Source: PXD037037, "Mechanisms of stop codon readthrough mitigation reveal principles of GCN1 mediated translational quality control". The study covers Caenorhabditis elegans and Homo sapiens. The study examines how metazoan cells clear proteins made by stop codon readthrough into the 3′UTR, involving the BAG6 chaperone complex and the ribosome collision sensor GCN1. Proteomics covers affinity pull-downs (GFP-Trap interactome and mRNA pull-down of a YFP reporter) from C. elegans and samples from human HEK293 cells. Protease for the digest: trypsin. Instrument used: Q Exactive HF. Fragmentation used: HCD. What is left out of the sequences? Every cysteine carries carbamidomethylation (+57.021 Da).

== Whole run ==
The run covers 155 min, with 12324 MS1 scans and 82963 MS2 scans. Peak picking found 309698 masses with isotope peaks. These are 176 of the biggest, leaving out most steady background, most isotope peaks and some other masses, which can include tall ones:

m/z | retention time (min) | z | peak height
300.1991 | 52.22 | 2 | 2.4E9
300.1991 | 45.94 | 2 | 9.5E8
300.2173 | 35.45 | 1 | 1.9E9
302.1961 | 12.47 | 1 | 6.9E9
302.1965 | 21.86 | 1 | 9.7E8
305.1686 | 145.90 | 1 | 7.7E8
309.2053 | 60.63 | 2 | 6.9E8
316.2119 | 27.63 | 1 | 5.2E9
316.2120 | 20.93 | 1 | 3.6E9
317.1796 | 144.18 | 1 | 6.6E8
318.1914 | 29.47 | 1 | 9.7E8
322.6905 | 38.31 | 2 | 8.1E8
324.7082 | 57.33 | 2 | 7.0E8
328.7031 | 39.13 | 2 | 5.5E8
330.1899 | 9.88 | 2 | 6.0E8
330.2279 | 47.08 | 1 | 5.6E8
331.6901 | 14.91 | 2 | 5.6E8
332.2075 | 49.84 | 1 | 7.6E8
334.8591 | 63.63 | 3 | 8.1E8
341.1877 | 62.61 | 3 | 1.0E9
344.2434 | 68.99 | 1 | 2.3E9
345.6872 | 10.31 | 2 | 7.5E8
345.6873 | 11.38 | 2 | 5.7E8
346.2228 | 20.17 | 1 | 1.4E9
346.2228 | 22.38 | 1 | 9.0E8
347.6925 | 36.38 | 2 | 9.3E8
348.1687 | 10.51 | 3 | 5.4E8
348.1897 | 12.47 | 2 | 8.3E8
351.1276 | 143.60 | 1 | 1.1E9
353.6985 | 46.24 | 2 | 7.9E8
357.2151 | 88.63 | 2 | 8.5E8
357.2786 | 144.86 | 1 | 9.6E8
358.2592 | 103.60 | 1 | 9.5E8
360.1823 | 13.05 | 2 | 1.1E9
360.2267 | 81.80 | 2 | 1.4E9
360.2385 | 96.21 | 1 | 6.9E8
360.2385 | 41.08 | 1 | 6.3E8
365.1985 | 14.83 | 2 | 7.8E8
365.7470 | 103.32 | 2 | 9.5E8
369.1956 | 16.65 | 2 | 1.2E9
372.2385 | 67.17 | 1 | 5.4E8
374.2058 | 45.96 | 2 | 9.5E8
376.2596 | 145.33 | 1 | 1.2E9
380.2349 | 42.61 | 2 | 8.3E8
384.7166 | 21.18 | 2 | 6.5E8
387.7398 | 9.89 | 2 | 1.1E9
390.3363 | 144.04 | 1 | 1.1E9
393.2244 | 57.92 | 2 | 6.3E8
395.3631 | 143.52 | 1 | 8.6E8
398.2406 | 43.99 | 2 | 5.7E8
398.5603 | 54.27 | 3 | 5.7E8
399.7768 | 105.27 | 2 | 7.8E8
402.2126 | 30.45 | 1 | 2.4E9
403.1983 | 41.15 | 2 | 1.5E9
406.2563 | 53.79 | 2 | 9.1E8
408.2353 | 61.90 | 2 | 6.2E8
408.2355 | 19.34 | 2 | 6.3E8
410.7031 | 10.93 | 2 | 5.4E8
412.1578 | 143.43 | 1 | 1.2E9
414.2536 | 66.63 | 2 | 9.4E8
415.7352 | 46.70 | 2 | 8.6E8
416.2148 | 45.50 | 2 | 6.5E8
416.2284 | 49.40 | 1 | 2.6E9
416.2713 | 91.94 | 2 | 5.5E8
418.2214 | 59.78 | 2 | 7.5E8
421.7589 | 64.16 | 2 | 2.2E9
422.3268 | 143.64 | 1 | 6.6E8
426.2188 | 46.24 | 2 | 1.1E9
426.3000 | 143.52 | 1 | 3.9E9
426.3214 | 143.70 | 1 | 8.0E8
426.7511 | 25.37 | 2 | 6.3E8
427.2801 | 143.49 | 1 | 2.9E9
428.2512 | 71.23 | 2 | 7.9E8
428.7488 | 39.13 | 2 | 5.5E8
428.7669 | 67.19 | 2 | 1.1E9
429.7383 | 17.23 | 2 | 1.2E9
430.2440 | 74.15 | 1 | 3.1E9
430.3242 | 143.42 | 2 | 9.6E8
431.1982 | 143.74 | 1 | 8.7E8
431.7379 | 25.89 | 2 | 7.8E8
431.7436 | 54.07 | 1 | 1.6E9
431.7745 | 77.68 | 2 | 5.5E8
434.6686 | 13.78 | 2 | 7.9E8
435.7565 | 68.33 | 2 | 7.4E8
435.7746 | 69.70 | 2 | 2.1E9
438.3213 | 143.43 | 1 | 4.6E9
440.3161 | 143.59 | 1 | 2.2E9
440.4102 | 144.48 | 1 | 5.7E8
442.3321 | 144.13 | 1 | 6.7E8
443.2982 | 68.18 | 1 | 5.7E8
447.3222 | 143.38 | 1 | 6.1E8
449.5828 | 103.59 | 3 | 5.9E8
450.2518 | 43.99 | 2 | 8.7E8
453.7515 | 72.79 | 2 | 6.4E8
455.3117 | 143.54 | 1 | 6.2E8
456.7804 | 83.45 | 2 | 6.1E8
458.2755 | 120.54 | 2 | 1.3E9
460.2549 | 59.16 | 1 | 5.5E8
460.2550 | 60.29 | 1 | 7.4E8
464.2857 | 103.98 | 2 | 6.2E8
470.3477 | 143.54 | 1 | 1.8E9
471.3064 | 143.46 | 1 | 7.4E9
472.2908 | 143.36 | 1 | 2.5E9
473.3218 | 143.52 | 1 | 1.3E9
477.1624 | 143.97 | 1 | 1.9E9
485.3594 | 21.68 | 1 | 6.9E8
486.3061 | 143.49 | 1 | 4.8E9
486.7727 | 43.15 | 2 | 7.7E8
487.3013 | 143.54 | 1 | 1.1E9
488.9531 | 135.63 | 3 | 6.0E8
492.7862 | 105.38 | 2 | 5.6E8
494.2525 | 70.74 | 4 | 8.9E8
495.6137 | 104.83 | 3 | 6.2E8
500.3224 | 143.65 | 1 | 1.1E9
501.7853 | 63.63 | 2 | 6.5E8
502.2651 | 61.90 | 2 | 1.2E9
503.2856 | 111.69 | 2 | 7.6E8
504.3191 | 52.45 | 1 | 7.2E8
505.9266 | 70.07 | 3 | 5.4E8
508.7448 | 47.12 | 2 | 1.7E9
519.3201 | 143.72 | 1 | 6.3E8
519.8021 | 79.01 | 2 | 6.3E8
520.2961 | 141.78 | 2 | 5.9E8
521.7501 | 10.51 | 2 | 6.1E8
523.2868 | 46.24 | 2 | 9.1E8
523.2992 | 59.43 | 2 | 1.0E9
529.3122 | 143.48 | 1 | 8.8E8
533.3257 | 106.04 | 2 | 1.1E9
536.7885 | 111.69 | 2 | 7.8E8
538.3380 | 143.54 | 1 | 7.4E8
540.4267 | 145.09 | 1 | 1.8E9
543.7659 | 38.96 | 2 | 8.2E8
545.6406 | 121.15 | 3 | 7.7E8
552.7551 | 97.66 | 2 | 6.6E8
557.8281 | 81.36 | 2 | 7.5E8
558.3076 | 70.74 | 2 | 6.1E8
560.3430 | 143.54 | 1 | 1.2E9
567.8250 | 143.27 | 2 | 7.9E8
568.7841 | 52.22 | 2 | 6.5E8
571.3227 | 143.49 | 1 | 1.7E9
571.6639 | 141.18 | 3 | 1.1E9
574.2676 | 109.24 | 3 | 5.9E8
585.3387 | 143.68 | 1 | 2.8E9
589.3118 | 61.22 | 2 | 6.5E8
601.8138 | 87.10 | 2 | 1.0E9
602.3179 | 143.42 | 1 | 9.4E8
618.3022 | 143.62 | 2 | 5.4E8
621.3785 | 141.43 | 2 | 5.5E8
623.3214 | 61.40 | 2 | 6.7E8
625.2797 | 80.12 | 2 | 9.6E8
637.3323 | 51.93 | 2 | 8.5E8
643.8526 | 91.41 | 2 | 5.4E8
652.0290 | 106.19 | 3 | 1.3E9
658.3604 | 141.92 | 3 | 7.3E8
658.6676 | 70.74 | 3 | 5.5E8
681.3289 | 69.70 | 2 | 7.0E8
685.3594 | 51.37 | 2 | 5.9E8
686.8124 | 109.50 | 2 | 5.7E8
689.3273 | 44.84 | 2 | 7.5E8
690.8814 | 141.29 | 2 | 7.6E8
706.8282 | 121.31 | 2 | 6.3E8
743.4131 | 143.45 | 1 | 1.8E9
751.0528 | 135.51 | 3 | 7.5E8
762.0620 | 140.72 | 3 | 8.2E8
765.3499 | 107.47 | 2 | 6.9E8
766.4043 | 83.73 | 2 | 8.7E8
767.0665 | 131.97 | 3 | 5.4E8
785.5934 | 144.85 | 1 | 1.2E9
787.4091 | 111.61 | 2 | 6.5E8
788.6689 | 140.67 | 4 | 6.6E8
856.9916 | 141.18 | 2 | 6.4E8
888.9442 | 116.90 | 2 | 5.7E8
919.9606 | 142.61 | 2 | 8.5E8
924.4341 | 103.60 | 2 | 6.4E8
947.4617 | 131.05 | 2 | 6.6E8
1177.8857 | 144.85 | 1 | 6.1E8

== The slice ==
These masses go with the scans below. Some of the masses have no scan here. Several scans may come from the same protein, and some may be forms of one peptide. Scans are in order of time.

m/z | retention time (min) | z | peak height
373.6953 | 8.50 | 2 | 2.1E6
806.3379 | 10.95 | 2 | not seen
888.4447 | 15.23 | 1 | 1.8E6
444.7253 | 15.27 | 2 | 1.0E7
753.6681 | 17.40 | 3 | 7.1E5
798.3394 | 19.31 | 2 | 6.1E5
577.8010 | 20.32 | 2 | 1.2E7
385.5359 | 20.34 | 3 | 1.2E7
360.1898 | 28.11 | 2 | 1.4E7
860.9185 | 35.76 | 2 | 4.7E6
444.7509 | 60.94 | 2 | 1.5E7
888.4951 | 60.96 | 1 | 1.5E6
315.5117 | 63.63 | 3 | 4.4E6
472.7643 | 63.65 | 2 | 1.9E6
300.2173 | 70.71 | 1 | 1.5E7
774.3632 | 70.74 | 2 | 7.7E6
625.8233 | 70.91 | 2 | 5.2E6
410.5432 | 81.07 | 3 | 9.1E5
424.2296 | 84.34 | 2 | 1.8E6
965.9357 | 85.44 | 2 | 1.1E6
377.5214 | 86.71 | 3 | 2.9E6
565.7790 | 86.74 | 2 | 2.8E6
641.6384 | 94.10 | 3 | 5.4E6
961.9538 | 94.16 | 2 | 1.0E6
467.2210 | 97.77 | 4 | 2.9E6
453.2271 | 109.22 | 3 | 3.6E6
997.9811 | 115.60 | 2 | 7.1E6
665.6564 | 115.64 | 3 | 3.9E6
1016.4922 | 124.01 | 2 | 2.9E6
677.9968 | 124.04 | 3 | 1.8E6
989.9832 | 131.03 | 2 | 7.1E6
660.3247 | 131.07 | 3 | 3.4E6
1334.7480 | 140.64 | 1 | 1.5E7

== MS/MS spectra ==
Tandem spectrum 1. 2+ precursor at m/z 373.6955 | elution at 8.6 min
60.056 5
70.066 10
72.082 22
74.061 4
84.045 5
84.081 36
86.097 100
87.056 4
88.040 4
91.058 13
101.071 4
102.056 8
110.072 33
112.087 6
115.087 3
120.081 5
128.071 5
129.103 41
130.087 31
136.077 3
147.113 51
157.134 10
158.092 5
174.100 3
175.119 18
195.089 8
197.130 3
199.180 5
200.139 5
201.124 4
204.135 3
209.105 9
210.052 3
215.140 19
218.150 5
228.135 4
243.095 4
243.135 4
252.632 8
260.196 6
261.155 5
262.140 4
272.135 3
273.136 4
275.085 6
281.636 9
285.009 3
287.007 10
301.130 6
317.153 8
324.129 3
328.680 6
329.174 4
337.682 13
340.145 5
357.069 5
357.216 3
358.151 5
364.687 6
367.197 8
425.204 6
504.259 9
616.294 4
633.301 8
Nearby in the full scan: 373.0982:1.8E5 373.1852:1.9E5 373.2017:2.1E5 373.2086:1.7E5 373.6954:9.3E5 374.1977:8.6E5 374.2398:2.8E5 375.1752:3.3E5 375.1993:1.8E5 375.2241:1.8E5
Annotation: none made
Putative peptide: no peptide assigned

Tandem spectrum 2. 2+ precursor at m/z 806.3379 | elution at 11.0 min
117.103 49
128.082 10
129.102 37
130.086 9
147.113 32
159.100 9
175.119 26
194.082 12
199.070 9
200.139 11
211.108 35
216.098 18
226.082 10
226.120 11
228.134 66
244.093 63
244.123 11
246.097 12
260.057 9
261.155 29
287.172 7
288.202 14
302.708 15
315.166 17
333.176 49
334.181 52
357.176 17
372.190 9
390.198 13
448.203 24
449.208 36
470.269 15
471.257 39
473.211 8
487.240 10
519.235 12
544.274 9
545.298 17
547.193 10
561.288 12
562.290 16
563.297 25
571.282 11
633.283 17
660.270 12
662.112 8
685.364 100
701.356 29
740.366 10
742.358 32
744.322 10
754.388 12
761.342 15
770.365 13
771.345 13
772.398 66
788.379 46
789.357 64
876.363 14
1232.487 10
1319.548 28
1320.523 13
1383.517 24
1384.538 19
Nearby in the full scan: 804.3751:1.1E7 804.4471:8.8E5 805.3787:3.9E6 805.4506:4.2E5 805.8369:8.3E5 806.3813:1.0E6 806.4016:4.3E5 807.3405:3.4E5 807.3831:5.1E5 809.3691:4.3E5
Annotation: {"147.113": "y1 +K", "261.155": "y2 +N", "390.198": "y3 +E", "519.235": "y4 +E", "633.283": "y5 +N", "761.342": "y6 +Q", "876.363": "y7 +D", "228.134": "b2 +VQ", "315.166": "b3 +S", "372.190": "b4 +G", "129.102": "y1-H2O", "130.086": "y1-NH3", "744.322": "y6-NH3", "211.108": "b2-NH3", "200.139": "a2", "287.172": "a3"}
Putative peptide: VQSGSEM[Oxidation]DQNEENK as its M+1 isotope
Chance of being right: 99%

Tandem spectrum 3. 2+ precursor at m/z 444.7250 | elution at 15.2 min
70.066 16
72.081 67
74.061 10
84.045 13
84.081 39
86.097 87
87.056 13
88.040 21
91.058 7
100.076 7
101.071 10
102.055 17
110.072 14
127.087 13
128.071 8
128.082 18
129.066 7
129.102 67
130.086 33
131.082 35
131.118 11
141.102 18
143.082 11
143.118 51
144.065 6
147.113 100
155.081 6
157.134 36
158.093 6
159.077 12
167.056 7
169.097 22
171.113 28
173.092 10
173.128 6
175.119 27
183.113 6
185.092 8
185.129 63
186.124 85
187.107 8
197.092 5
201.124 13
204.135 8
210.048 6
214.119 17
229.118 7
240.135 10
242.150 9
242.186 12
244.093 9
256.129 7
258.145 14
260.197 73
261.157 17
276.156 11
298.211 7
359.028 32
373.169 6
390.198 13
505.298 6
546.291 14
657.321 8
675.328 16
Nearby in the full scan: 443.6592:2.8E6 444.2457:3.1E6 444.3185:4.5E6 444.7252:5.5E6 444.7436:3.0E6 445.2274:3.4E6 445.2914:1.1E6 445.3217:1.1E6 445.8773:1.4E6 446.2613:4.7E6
Annotation: {"147.113": "y1 +K", "276.156": "y2 +E", "390.198": "y3 +N", "546.291": "y5 +GV", "675.328": "y6 +E", "214.119": "b2 +NV", "129.102": "y1-H2O", "130.086": "y1-NH3", "258.145": "y2-H2O", "373.169": "y3-NH3", "657.321": "y6-H2O", "197.092": "b2-NH3", "87.056": "a1", "186.124": "a2", "72.081": "Imm-V", "84.045": "Imm-E-H2O", "84.081": "Imm-K-NH3", "102.055": "Imm-E"}
Putative peptide: NVEGVNEK
Chance of being right: 99%

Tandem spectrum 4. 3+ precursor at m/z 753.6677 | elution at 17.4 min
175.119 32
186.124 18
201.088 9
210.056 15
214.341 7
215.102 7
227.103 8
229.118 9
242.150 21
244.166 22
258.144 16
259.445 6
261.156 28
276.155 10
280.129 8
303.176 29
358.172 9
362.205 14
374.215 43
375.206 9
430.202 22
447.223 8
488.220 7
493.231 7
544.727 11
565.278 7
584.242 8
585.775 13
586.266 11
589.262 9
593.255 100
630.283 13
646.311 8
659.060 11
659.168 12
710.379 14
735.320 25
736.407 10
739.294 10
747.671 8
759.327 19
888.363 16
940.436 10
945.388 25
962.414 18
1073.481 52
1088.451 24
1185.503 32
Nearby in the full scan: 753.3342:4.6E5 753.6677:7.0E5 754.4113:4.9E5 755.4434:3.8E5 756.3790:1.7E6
Annotation: {"276.155": "y2 +EK", "447.223": "y4 +NG", "1088.451": "y10", "544.727": "y10++", "1185.503": "y11 +P", "593.255": "y11++", "430.202": "b4", "630.283": "b6 +AE", "759.327": "b7 +E", "888.363": "b8 +E", "945.388": "b9 +G", "1073.481": "b10 +K", "585.775": "b11++ +P", "258.144": "y2-H2O", "584.242": "y11-H2O++", "186.124": "GK internal", "201.088": "AE internal", "227.103": "PE internal"}
Putative peptide: RTGDAEEEGKPPEQGDDNGEK as its M+1 isotope
Chance of being right: 90%

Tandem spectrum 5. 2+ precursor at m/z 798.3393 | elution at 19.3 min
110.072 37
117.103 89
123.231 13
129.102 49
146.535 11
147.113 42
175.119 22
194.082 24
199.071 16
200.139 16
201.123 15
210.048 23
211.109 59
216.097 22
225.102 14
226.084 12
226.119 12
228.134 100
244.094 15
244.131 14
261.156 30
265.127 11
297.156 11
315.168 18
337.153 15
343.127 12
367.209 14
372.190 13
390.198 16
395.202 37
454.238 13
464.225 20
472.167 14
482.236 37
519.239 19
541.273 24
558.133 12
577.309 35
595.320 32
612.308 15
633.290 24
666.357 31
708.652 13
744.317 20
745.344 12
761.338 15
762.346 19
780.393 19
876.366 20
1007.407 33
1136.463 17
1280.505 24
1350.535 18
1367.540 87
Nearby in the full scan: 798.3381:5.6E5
Annotation: {"147.113": "y1 +K", "261.156": "y2 +N", "390.198": "y3 +E", "519.239": "y4 +E", "633.290": "y5 +N", "761.338": "y6 +Q", "876.366": "y7 +D", "1007.407": "y8 +M", "1136.463": "y9 +E", "1280.505": "y11 +GS", "1367.540": "y12 +S", "228.134": "b2 +VQ", "315.168": "b3 +S", "372.190": "b4 +G", "129.102": "y1-H2O", "244.131": "y2-NH3", "744.317": "y6-NH3", "211.109": "b2-NH3", "297.156": "b3-H2O", "200.139": "a2", "216.097": "QS internal", "244.094": "DQ internal", "762.346": "y6 isotope"}
Putative peptide: VQSGSEMDQNEENK as its M+1 isotope
Chance of being right: 99%

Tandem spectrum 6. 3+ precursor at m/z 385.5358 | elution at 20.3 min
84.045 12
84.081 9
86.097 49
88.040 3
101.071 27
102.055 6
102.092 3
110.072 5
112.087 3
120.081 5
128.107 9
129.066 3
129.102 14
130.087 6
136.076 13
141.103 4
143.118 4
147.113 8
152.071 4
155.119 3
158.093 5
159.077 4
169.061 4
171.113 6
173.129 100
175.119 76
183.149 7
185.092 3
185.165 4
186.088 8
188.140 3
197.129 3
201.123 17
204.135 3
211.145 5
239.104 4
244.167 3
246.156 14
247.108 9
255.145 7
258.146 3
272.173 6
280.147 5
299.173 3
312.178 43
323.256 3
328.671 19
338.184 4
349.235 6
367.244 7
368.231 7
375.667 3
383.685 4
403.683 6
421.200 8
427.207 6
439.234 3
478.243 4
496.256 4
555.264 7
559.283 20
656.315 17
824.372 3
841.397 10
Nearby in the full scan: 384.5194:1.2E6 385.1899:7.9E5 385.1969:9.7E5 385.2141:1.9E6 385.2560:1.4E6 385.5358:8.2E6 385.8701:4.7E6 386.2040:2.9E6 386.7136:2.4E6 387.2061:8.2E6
Annotation: {"175.119": "y1 +R", "312.178": "y2 +H", "427.207": "y3 +D", "555.264": "y4 +Q", "656.315": "y5 +T", "841.397": "y7 +GQ", "421.200": "y7++", "201.123": "b2 +TV", "158.093": "y1-NH3", "383.685": "y6-H2O++", "824.372": "y7-NH3", "173.129": "a2", "143.118": "LG-CO internal", "171.113": "LG internal", "186.088": "GQ internal", "299.173": "LGQ internal", "84.045": "Imm-Q-NH3", "86.097": "Imm-L/I", "88.040": "Imm-D", "101.071": "Imm-Q", "110.072": "Imm-H", "112.087": "Imm-R-NH3"}
Putative peptide: TVLGQTQDHR
Chance of being right: 99%

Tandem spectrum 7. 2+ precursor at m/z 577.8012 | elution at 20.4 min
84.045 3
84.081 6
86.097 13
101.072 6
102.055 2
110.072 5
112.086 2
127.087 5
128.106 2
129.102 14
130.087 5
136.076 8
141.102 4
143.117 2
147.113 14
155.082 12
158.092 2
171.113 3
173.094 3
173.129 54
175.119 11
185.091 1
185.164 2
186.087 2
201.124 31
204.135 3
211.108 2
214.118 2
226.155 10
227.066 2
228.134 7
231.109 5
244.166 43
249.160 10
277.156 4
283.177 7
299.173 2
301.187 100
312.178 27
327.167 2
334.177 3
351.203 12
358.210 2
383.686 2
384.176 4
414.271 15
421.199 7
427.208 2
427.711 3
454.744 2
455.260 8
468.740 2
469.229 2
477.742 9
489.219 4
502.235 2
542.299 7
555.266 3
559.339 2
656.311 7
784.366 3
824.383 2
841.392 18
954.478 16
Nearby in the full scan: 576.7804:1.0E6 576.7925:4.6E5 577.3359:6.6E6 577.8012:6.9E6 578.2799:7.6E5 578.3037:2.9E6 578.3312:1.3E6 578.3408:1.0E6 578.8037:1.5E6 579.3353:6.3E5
Same neutral mass as scan 6, in a different charge state and at about the same time. The peaks in common include scan 6's b2, y1, y2, y3, y4, y5, y7 and y7++.
Annotation: {"175.119": "y1 +R", "312.178": "y2 +H", "427.208": "y3 +D", "555.266": "y4 +Q", "656.311": "y5 +T", "784.366": "y6 +Q", "841.392": "y7 +G", "421.199": "y7++", "954.478": "y8 +L", "477.742": "y8++", "201.124": "b2 +TV", "158.092": "y1-NH3", "383.686": "y6-H2O++", "384.176": "y6-NH3++", "468.740": "y8-H2O++", "469.229": "y8-NH3++", "173.129": "a2", "299.173": "LGQ internal", "84.045": "Imm-Q-NH3", "86.097": "Imm-L/I", "101.072": "Imm-Q", "110.072": "Imm-H", "112.086": "Imm-R-NH3"}
Putative peptide: TVLGQTQDHR
Chance of being right: 99%

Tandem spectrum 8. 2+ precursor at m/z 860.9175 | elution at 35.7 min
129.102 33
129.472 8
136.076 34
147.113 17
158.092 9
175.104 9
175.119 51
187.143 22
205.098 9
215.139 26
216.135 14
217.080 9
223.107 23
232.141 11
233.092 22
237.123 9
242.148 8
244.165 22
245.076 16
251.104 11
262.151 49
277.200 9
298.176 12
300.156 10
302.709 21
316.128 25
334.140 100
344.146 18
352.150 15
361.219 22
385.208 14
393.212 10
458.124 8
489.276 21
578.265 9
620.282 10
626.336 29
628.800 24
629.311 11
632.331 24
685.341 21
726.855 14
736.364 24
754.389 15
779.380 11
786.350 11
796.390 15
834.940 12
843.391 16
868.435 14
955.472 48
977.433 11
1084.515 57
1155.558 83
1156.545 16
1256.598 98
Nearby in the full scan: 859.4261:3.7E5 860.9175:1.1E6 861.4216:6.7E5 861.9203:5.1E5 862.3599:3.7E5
Annotation: {"175.119": "y1 +R", "361.219": "y3 +SV", "489.276": "y4 +Q", "626.336": "y5 +H", "754.389": "y6 +Q", "868.435": "y7 +N", "955.472": "y8 +S", "1084.515": "y9 +E", "1155.558": "y10 +A", "1256.598": "y11 +T", "628.800": "y11++", "685.341": "y12++ +L", "779.380": "y14++ +ST", "251.104": "b2 +YS", "352.150": "b3 +T", "158.092": "y1-NH3", "620.282": "y11-NH3++", "726.855": "y13-H2O++", "233.092": "b2-H2O", "334.140": "b3-H2O", "223.107": "a2", "187.143": "TL-CO internal", "215.139": "TL internal", "217.080": "ES internal", "136.076": "Imm-Y"}
Putative peptide: YSTLTAESNQHQSVR
Chance of being right: 99%

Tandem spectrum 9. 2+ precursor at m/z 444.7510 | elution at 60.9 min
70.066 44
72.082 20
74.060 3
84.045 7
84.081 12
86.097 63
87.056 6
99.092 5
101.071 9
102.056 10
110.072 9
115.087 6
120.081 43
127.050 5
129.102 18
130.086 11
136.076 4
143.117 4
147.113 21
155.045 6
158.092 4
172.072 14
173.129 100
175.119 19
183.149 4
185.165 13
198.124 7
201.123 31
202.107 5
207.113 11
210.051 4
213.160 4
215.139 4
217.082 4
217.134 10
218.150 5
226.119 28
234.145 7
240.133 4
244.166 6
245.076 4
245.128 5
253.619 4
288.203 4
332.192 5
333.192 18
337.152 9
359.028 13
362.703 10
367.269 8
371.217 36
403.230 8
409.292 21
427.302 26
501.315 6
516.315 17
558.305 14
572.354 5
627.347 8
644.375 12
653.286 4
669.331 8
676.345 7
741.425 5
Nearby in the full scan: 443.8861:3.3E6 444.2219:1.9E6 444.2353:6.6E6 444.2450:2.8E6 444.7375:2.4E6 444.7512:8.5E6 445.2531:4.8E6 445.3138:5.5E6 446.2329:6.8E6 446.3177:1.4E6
Annotation: {"147.113": "y1 +K", "218.150": "y2 +A", "332.192": "y3 +N", "403.230": "y4 +A", "516.315": "y5 +L", "644.375": "y6 +Q", "741.425": "y7 +P", "371.217": "y7++", "245.128": "b2 +FP", "129.102": "y1-H2O", "130.086": "y1-NH3", "201.123": "y2-NH3", "627.347": "y6-NH3", "362.703": "y7-NH3++", "217.134": "a2", "70.066": "Imm-P", "84.045": "Imm-Q-NH3", "84.081": "Imm-K-NH3", "86.097": "Imm-L/I", "87.056": "Imm-N", "101.071": "Imm-Q", "120.081": "Imm-F"}
Putative peptide: FPQLANAK
Chance of being right: 99%

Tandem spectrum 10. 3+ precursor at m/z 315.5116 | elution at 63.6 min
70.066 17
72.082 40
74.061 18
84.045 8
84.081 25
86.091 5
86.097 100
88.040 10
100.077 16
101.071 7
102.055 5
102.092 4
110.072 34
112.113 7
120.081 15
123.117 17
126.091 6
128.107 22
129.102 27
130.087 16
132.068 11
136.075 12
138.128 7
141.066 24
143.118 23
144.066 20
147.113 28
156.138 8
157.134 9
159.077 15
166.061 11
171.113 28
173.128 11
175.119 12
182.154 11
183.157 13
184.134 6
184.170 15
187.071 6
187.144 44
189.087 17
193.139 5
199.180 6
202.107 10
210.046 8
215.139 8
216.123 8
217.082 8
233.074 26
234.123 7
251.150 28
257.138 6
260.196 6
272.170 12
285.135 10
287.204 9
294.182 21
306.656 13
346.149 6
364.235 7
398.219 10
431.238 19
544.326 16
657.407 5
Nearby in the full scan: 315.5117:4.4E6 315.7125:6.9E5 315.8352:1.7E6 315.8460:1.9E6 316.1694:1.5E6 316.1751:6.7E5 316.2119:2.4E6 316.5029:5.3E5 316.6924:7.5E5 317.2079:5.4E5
Annotation: {"147.113": "y1 +K", "74.061": "y1++", "294.182": "y2 +F", "431.238": "y3 +H", "216.123": "y3++", "544.326": "y4 +I", "657.407": "y5 +I", "187.071": "b2 +AD", "129.102": "y1-H2O", "130.087": "y1-NH3", "159.077": "a2", "364.235": "IIH internal", "398.219": "IHF internal", "84.081": "Imm-K-NH3", "86.097": "Imm-L/I", "88.040": "Imm-D", "110.072": "Imm-H", "120.081": "Imm-F"}
Putative peptide: ADTIIHFK
Chance of being right: 99%

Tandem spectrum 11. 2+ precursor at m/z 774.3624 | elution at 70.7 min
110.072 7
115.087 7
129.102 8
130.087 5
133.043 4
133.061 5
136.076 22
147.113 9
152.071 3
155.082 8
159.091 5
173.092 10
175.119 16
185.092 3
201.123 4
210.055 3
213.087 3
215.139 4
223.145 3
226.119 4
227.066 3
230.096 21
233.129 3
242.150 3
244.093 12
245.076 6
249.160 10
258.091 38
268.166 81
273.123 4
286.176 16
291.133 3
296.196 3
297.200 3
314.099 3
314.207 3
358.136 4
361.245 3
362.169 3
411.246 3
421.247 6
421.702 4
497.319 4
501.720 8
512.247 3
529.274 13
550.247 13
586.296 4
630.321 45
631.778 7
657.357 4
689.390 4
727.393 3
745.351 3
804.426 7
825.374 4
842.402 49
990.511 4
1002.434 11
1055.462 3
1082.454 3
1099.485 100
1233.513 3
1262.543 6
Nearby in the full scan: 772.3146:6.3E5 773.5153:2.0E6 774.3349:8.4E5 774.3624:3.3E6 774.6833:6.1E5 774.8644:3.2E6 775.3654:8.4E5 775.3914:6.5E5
Annotation: {"175.119": "y1 +R", "529.274": "y4 +PQE", "630.321": "y5 +T", "745.351": "y6 +D", "842.402": "y7 +P", "421.702": "y7++", "1002.434": "y8 +C", "501.720": "y8++", "1099.485": "y9 +P", "550.247": "y9++", "1262.543": "y10 +Y", "631.778": "y10++", "173.092": "b2 +AT", "286.176": "b3 +L", "512.247": "y4-NH3", "825.374": "y7-NH3", "1082.454": "y9-NH3", "155.082": "b2-H2O", "268.166": "b3-H2O", "185.092": "PD-CO internal", "213.087": "PD internal", "215.139": "TL internal", "226.119": "PQ internal", "230.096": "PC-CO internal", "258.091": "PC internal", "133.043": "Imm-C(cam)", "136.076": "Imm-Y"}
Putative peptide: ATLYPCPDTPQER
Chance of being right: 99%

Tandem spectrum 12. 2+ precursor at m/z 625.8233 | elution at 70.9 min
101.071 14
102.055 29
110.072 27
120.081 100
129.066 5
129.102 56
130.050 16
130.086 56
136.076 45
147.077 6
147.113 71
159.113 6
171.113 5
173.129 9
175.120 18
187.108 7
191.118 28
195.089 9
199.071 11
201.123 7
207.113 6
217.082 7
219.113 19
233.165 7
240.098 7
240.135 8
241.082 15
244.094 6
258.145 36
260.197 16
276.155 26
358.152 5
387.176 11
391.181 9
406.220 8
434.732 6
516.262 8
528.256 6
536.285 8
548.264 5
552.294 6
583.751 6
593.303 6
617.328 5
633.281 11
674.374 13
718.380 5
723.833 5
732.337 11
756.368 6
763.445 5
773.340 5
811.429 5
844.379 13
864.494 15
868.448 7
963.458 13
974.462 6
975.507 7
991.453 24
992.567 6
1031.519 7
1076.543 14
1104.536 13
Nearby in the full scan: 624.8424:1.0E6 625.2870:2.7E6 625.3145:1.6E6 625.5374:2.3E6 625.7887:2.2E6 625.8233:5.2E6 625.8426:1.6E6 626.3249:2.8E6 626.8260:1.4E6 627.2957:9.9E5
Annotation: {"147.113": "y1 +K", "260.197": "y2 +L", "763.445": "y6", "864.494": "y7 +T", "130.050": "b1 +[Acetyl]-S", "773.340": "b6", "387.176": "b6++", "844.379": "b7 +A", "991.453": "b8 +F", "1104.536": "b9 +L", "129.102": "y1-H2O", "130.086": "y1-NH3", "552.294": "y9-H2O++", "241.082": "b2-H2O", "102.055": "a1", "963.458": "a8", "1076.543": "a9", "101.071": "Imm-Q", "120.081": "Imm-F"}
Putative peptide: [Acetyl]-SEQTERAFLK
Chance of being right: 99%
Probably co-isolated: FAYGHGLIDEK (2+, m/z 625.32): b2 219.113, y2 276.155, y3 391.181, b6 633.281, y6 674.374, y7 811.429, y8 868.448, y9 1031.519

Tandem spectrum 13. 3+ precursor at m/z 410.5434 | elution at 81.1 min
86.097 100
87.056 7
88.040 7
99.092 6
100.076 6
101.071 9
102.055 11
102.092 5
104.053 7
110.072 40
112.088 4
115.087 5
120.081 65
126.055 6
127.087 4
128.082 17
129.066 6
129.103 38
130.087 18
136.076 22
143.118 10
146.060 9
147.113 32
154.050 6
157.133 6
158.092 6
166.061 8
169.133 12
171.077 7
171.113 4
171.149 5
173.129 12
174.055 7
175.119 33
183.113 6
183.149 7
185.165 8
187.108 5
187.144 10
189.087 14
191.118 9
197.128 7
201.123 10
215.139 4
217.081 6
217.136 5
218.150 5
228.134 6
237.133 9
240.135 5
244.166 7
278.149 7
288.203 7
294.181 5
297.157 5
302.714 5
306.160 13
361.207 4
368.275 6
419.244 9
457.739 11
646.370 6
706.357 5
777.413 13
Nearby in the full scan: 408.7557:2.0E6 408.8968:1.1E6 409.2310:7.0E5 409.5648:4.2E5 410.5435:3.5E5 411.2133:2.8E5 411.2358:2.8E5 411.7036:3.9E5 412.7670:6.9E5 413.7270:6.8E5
Annotation: {"175.119": "y1 +R", "306.160": "y2 +M", "419.244": "y3 +I", "646.370": "y5 +NL", "777.413": "y6 +M", "457.739": "y7++ +H", "217.081": "b2 +SE", "158.092": "y1-NH3", "189.087": "a2", "86.097": "Imm-L/I", "87.056": "Imm-N", "102.055": "Imm-E", "104.053": "Imm-M", "110.072": "Imm-H", "112.088": "Imm-R-NH3"}
Putative peptide: SEVHMNLIMR
Chance of being right: 99%

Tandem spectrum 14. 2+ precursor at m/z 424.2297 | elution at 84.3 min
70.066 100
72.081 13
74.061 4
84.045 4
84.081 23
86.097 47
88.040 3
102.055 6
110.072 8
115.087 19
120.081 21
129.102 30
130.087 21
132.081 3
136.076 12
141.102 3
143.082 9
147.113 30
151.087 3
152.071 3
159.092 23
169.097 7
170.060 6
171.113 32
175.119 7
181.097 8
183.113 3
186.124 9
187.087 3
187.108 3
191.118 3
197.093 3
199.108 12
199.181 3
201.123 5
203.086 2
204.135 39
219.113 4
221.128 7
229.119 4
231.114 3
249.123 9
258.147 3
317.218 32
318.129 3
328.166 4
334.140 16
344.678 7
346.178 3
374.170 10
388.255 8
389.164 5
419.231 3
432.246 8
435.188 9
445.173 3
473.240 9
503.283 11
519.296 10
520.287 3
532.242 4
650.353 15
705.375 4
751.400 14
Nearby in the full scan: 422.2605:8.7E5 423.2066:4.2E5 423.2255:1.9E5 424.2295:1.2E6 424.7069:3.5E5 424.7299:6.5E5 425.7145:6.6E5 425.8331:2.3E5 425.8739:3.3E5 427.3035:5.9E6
Annotation: {"147.113": "y1 +K", "204.135": "y2 +G", "317.218": "y3 +L", "388.255": "y4 +A", "519.296": "y5 +M", "705.375": "y6 +W", "143.082": "b2 +AA", "129.102": "y1-H2O", "130.087": "y1-NH3", "186.124": "y2-H2O", "187.108": "y2-NH3", "344.678": "y6-NH3++", "115.087": "a2", "389.164": "AWM internal", "84.081": "Imm-K-NH3", "86.097": "Imm-L/I", "159.092": "Imm-W"}
Putative peptide: AAWMALGK
Chance of being right: 99%

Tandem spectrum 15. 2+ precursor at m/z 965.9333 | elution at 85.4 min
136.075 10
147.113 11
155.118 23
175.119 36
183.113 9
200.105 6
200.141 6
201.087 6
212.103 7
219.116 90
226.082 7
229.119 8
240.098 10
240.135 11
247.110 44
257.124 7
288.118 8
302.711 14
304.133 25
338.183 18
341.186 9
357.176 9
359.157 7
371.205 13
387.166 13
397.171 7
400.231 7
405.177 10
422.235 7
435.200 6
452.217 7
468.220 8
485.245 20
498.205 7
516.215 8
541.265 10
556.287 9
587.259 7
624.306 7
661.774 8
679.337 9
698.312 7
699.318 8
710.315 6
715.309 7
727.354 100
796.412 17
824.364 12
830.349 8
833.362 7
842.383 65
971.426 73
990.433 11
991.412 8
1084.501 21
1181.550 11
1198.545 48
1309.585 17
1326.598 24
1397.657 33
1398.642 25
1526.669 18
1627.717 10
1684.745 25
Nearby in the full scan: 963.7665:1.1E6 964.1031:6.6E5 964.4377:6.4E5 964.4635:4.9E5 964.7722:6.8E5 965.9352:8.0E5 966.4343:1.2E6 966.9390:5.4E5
Annotation: {"175.119": "y1 +R", "338.183": "y2 +Y", "485.245": "y3 +F", "556.287": "y4 +A", "727.354": "y6 +GN", "842.383": "y7 +N[Deamidated]", "971.426": "y8 +E", "1084.501": "y9 +I", "1198.545": "y10 +N", "1326.598": "y11 +Q", "1397.657": "y12 +A", "699.318": "y12++", "1526.669": "y13 +E", "1627.717": "y14 +T", "1684.745": "y15 +G", "247.110": "b2 +M[Oxidation]V", "304.133": "b3 +G", "405.177": "b4 +T", "468.220": "y3-NH3", "710.315": "y6-NH3", "1309.585": "y11-NH3", "183.113": "b2-CH4SO", "240.135": "b3-CH4SO", "387.166": "b4-H2O", "516.215": "b5-H2O", "587.259": "b6-H2O", "715.309": "b7-H2O", "830.349": "b8-NH3", "219.116": "a2", "201.087": "EA internal", "288.118": "GTE internal", "357.176": "NIE internal", "359.157": "GTEA internal", "136.075": "Imm-Y"}
Putative peptide: M[Oxidation]VGTEAQNIEN[Deamidated]GNAFYR
Chance of being right: 99%

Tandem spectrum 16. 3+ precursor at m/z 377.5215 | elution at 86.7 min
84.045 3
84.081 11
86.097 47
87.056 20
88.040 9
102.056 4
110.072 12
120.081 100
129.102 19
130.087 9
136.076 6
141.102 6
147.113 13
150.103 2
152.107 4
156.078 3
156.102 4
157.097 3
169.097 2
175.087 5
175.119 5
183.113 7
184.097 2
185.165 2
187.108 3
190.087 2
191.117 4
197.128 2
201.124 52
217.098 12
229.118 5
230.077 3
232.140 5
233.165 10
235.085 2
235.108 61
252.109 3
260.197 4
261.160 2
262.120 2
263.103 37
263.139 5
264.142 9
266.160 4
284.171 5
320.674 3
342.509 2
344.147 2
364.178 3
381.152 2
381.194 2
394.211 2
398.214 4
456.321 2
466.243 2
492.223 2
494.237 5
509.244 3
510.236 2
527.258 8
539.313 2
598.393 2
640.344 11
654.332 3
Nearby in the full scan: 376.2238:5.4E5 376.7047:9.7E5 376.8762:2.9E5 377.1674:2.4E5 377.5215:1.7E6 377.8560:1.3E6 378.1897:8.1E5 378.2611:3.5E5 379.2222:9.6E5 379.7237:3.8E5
Annotation: {"147.113": "y1 +K", "284.171": "y2 +H", "398.214": "y3 +N", "527.258": "y4 +E", "640.344": "y5 +L", "320.674": "y5++", "394.211": "y6++ +F", "229.118": "b2 +DL", "344.147": "b3 +D", "129.102": "y1-H2O", "130.087": "y1-NH3", "266.160": "y2-H2O", "381.194": "y3-NH3", "509.244": "y4-H2O", "510.236": "y4-NH3", "88.040": "a1", "201.124": "a2", "233.165": "FL-CO internal", "235.108": "DF-CO internal", "252.109": "NH internal", "261.160": "FL internal", "263.103": "DF internal", "381.152": "ENH internal", "494.237": "LENH internal", "84.045": "Imm-E-H2O", "84.081": "Imm-K-NH3", "86.097": "Imm-L/I", "87.056": "Imm-N", "102.056": "Imm-E", "110.072": "Imm-H", "120.081": "Imm-F"}
Putative peptide: DLDFLENHK
Chance of being right: 99%

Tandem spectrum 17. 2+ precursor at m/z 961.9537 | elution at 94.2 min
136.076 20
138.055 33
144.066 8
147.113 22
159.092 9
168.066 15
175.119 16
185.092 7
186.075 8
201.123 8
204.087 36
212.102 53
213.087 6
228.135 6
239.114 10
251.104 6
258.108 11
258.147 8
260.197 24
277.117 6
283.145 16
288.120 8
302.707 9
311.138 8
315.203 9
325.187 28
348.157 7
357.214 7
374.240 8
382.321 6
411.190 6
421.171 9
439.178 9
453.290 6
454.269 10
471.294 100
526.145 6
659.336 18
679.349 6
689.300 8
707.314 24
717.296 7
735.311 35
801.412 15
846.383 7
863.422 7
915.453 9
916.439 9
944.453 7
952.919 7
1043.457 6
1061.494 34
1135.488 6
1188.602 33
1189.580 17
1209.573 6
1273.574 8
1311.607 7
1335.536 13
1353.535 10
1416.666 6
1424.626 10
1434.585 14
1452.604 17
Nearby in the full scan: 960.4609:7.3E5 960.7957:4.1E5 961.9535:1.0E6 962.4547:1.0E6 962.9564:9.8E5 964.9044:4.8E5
Annotation: {"147.113": "y1 +K", "260.197": "y2 +L", "374.240": "y3 +N", "471.294": "y4 +P", "1188.602": "y11", "311.138": "b2 +FY", "735.311": "b6", "1135.488": "b10", "1353.535": "b12 +MS", "1452.604": "b13 +V", "357.214": "y3-NH3", "454.269": "y4-NH3", "717.296": "b6-H2O", "1335.536": "b12-H2O", "1434.585": "b13-H2O", "283.145": "a2", "707.314": "a6", "1424.626": "a13", "288.120": "GET internal", "325.187": "PNL internal", "136.076": "Imm-Y"}
Putative peptide: FYGETHPTSDMSVPNLK
Chance of being right: 99%

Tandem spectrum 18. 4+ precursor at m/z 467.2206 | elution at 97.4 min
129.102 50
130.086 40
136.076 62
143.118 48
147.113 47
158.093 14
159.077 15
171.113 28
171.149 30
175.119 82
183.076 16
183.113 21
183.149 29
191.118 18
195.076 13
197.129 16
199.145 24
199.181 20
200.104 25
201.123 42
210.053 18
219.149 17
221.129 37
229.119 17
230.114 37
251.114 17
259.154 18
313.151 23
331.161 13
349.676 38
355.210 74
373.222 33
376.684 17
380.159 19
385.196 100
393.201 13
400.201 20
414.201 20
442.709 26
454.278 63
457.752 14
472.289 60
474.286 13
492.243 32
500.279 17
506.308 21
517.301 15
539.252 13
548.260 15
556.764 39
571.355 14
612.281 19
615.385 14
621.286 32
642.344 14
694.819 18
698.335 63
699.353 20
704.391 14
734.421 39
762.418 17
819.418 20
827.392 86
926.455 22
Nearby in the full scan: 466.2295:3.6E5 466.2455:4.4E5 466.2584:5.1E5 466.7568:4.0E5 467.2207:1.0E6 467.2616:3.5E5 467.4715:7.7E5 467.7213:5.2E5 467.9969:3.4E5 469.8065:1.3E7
Annotation: {"175.119": "y1 +R", "517.301": "y3 +RW", "259.154": "y3++", "385.196": "y5++ +HD", "442.709": "y6++ +D", "492.243": "y7++ +V", "556.764": "y8++ +E", "621.286": "y9++ +E", "694.819": "y10++ +F", "230.114": "b2 +TQ", "331.161": "b3 +T", "158.093": "y1-NH3", "376.684": "y5-NH3++", "612.281": "y9-H2O++", "313.151": "b3-H2O"}
Putative peptide: TQTFFEEVDHDRWR
Chance of being right: 99%

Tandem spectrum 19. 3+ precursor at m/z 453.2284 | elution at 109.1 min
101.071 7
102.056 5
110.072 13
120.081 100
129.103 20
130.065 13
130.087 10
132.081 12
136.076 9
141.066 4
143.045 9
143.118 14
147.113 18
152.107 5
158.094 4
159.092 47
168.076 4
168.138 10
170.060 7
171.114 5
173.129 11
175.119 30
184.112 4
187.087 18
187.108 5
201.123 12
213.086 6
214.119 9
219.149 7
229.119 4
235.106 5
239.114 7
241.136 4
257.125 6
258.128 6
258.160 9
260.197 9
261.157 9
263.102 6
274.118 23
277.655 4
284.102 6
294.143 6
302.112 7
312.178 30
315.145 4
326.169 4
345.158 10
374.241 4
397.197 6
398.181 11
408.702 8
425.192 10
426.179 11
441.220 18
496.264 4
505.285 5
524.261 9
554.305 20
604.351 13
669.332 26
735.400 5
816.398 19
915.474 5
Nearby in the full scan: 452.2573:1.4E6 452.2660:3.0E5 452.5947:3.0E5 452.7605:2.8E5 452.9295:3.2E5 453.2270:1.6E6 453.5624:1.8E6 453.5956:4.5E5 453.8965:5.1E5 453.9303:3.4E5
Annotation: {"175.119": "y1 +R", "312.178": "y2 +H", "441.220": "y3 +E", "554.305": "y4 +I", "277.655": "y4++", "669.332": "y5 +D", "816.398": "y6 +F", "408.702": "y6++", "915.474": "y7 +V", "257.125": "b3 +QGA", "168.076": "b2-H2O", "239.114": "b3-H2O", "425.192": "b4-H2O", "426.179": "b4-NH3", "524.261": "b5-H2O", "101.071": "a1", "158.094": "a2", "201.123": "DI-CO internal", "229.119": "DI internal", "235.106": "FD-CO internal", "263.102": "FD internal", "315.145": "GAW internal", "102.056": "Imm-E", "110.072": "Imm-H", "120.081": "Imm-F", "159.092": "Imm-W"}
Putative peptide: QGAWVFDIEHR
Chance of being right: 99%

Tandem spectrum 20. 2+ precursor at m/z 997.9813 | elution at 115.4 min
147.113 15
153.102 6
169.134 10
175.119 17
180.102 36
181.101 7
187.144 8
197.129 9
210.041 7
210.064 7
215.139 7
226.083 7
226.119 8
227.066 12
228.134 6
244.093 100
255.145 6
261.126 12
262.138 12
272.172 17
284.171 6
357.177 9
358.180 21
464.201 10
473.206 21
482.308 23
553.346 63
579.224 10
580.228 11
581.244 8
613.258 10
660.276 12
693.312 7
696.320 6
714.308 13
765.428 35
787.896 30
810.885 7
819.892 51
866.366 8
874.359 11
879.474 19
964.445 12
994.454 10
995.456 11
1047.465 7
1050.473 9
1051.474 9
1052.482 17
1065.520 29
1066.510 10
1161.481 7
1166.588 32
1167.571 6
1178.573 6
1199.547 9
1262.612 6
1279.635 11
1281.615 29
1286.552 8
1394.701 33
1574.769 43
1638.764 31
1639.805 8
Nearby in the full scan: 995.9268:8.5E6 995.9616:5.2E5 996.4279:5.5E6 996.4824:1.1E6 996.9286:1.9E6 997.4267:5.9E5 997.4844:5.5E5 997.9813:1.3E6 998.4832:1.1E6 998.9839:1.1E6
Annotation: {"175.119": "y1 +R", "272.172": "y2 +P", "482.308": "y4 +PL", "553.346": "y5 +A", "765.428": "y7 +PD", "879.474": "y8 +N", "1065.520": "y10 +GE", "1166.588": "y11 +T", "1281.615": "y12 +D", "1394.701": "y13 +L", "1638.764": "y15 +PM[Oxidation]", "819.892": "y15++", "244.093": "b2 +DQ", "357.177": "b3 +I", "255.145": "y2-NH3", "787.896": "y15-CH4SO++", "810.885": "y15-H2O++", "226.083": "b2-H2O", "227.066": "b2-NH3", "261.126": "M[Oxidation]L internal", "358.180": "IPM[Oxidation] internal", "473.206": "PM[Oxidation]LD internal"}
Putative peptide: DQIPM[Oxidation]LDTGENPDAPLPR
Chance of being right: 99%

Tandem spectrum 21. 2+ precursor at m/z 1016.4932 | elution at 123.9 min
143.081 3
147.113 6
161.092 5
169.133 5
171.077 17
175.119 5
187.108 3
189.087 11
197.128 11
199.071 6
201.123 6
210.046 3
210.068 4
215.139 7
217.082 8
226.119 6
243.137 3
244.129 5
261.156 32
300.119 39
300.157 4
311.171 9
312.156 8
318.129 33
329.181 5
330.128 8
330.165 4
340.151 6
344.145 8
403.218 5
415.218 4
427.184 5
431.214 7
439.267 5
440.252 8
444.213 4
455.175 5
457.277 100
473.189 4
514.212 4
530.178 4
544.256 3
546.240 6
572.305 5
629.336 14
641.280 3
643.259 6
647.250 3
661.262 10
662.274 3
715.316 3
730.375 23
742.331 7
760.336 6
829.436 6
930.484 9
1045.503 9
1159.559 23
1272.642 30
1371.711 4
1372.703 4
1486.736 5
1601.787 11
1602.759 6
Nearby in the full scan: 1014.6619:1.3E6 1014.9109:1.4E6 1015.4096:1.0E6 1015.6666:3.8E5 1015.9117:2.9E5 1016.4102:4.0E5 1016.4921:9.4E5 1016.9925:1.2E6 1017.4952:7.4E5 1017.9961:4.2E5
Annotation: {"147.113": "y1 +K", "261.156": "y2 +N", "457.277": "y4 +PV", "572.305": "y5 +D", "730.375": "y7 +TG", "829.436": "y8 +V", "930.484": "y9 +T", "1159.559": "y11 +ND", "1272.642": "y12 +L", "1371.711": "y13 +V", "1486.736": "y14 +D", "189.087": "b2 +TS", "318.129": "b3 +E", "431.214": "b4 +I", "546.240": "b5 +D", "661.262": "b6 +D", "760.336": "b7 +V", "244.129": "y2-NH3", "439.267": "y4-H2O", "440.252": "y4-NH3", "171.077": "b2-H2O", "300.119": "b3-H2O", "643.259": "b6-H2O", "742.331": "b7-H2O", "161.092": "a2", "403.218": "a4", "169.133": "PV-CO internal", "197.128": "PV internal", "199.071": "SE-H2O internal", "201.123": "TV internal", "217.082": "SE internal", "311.171": "PVN internal", "312.156": "DPV internal", "330.128": "DDV internal", "330.165": "SEI internal", "344.145": "IDD internal", "473.189": "EIDD internal"}
Putative peptide: TSEIDDVLNDTVTGDPVNK
Chance of being right: 99%

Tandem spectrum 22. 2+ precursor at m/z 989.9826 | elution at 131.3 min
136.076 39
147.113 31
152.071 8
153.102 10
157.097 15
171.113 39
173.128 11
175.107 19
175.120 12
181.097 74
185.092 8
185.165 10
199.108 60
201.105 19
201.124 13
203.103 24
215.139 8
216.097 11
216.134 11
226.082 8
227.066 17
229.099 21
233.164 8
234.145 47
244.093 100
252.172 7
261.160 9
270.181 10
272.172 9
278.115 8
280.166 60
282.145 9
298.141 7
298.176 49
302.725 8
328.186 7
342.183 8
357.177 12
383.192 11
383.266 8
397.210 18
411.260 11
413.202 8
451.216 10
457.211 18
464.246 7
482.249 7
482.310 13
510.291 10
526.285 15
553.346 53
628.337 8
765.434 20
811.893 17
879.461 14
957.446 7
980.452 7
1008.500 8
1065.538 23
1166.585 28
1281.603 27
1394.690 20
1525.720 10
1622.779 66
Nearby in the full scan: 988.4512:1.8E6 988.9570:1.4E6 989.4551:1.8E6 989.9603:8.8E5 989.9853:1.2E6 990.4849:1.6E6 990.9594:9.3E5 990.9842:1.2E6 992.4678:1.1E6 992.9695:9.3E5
Compared with scan 20, this peptide measures about 16.00 Da lighter. Recurring here: scan 20's y4, y5, y7, y8, y10, y11, y12 and y13. Shifted by that mass, divided by the ion's charge: scan 20's y15 to 1622.779, y15++ to 811.893.
Annotation: {"175.120": "y1 +R", "272.172": "y2 +P", "482.310": "y4 +PL", "553.346": "y5 +A", "765.434": "y7 +PD", "879.461": "y8 +N", "1008.500": "y9 +E", "1065.538": "y10 +G", "1166.585": "y11 +T", "1281.603": "y12 +D", "1394.690": "y13 +L", "1525.720": "y14 +M", "1622.779": "y15 +P", "811.893": "y15++", "244.093": "b2 +DQ", "357.177": "b3 +I", "226.082": "b2-H2O", "227.066": "b2-NH3", "216.097": "a2", "342.183": "IPM internal", "397.210": "DAPL internal", "457.211": "PMLD internal"}
Putative peptide: DQIPMLDTGENPDAPLPR
Chance of being right: 99%

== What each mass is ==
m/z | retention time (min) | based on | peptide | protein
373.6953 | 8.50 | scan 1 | unlabelled | -
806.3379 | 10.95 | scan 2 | VQSGSEM[Oxidation]DQNEENK as its M+1 isotope | ddx-19
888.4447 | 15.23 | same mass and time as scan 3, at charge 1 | NVEGVNEK | Polysaccharide biosynthesis domain-containing protein (Q9XWK2)
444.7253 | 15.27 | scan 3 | NVEGVNEK | Polysaccharide biosynthesis domain-containing protein (Q9XWK2)
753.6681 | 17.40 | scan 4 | RTGDAEEEGKPPEQGDDNGEK as its M+1 isotope | ppk-1
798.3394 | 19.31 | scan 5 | VQSGSEMDQNEENK as its M+1 isotope | ddx-19
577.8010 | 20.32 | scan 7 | TVLGQTQDHR | unc-32
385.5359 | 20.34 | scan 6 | TVLGQTQDHR | unc-32
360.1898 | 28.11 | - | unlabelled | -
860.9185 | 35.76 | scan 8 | YSTLTAESNQHQSVR | unc-32
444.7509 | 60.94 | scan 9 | FPQLANAK | K12H4.7
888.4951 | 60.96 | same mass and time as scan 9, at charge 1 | FPQLANAK | K12H4.7
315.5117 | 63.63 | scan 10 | ADTIIHFK | ddx-19
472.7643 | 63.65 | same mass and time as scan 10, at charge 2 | ADTIIHFK | ddx-19
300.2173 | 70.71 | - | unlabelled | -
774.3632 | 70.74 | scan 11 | ATLYPCPDTPQER | unc-32
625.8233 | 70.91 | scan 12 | [Acetyl]-SEQTERAFLK | rps-11
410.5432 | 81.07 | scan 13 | SEVHMNLIMR | Polysaccharide biosynthesis domain-containing protein (Q9XWK2)
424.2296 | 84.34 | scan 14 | AAWMALGK | glb-1
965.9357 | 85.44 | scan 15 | M[Oxidation]VGTEAQNIEN[Deamidated]GNAFYR | glb-1
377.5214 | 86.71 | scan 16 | DLDFLENHK | ppk-1
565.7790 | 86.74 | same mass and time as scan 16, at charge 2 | DLDFLENHK | ppk-1
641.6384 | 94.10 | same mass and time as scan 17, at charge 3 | FYGETHPTSDMSVPNLK | K12H4.7
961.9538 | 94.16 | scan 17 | FYGETHPTSDMSVPNLK | K12H4.7
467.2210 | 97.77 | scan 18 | TQTFFEEVDHDRWR | unc-32
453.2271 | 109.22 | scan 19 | QGAWVFDIEHR | K12H4.7
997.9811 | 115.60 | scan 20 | DQIPM[Oxidation]LDTGENPDAPLPR | unc-32
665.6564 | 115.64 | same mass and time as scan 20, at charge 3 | DQIPM[Oxidation]LDTGENPDAPLPR | unc-32
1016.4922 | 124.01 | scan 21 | TSEIDDVLNDTVTGDPVNK | unc-32
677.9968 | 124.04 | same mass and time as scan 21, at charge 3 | TSEIDDVLNDTVTGDPVNK | unc-32
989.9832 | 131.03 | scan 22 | DQIPMLDTGENPDAPLPR | unc-32
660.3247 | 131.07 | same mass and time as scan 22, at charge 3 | DQIPMLDTGENPDAPLPR | unc-32
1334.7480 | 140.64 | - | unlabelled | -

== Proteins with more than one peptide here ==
- Scans 2, 5 and 10: 2 peptides of RNA helicase (ddx-19, Q22308). These scans cover residues 26-39 and 904-911 of its 1022 residues.
- Scans 3 and 13: 2 peptides of Polysaccharide biosynthesis domain-containing protein (CELE_Y54E5A.5, Q9XWK2). These scans cover residues 28-37 and 131-138 of its 153 residues.
- Scans 4 and 16: 2 peptides of PIPK domain-containing protein (ppk-1, O01759). These scans cover residues 12-32 and 286-294 of its 611 residues.
- Scans 6, 7, 8, 11, 18, 20, 21 and 22: 6 peptides of V-type proton ATPase 116 kDa subunit a 1 (unc-32, P30628). These scans cover residues 87-104, 147-160, 235-253, 278-290, 306-315 and 729-743 of its 905 residues.
- Scans 9, 17 and 19: 3 peptides of Putative serine protease K12H4.7 (K12H4.7, P34528). These scans cover residues 124-151 and 173-180 of its 510 residues.
- Scans 14 and 15: 2 peptides of Globin-like protein (glb-1, P30627). These scans cover residues 20-36 and 134-141 of its 159 residues.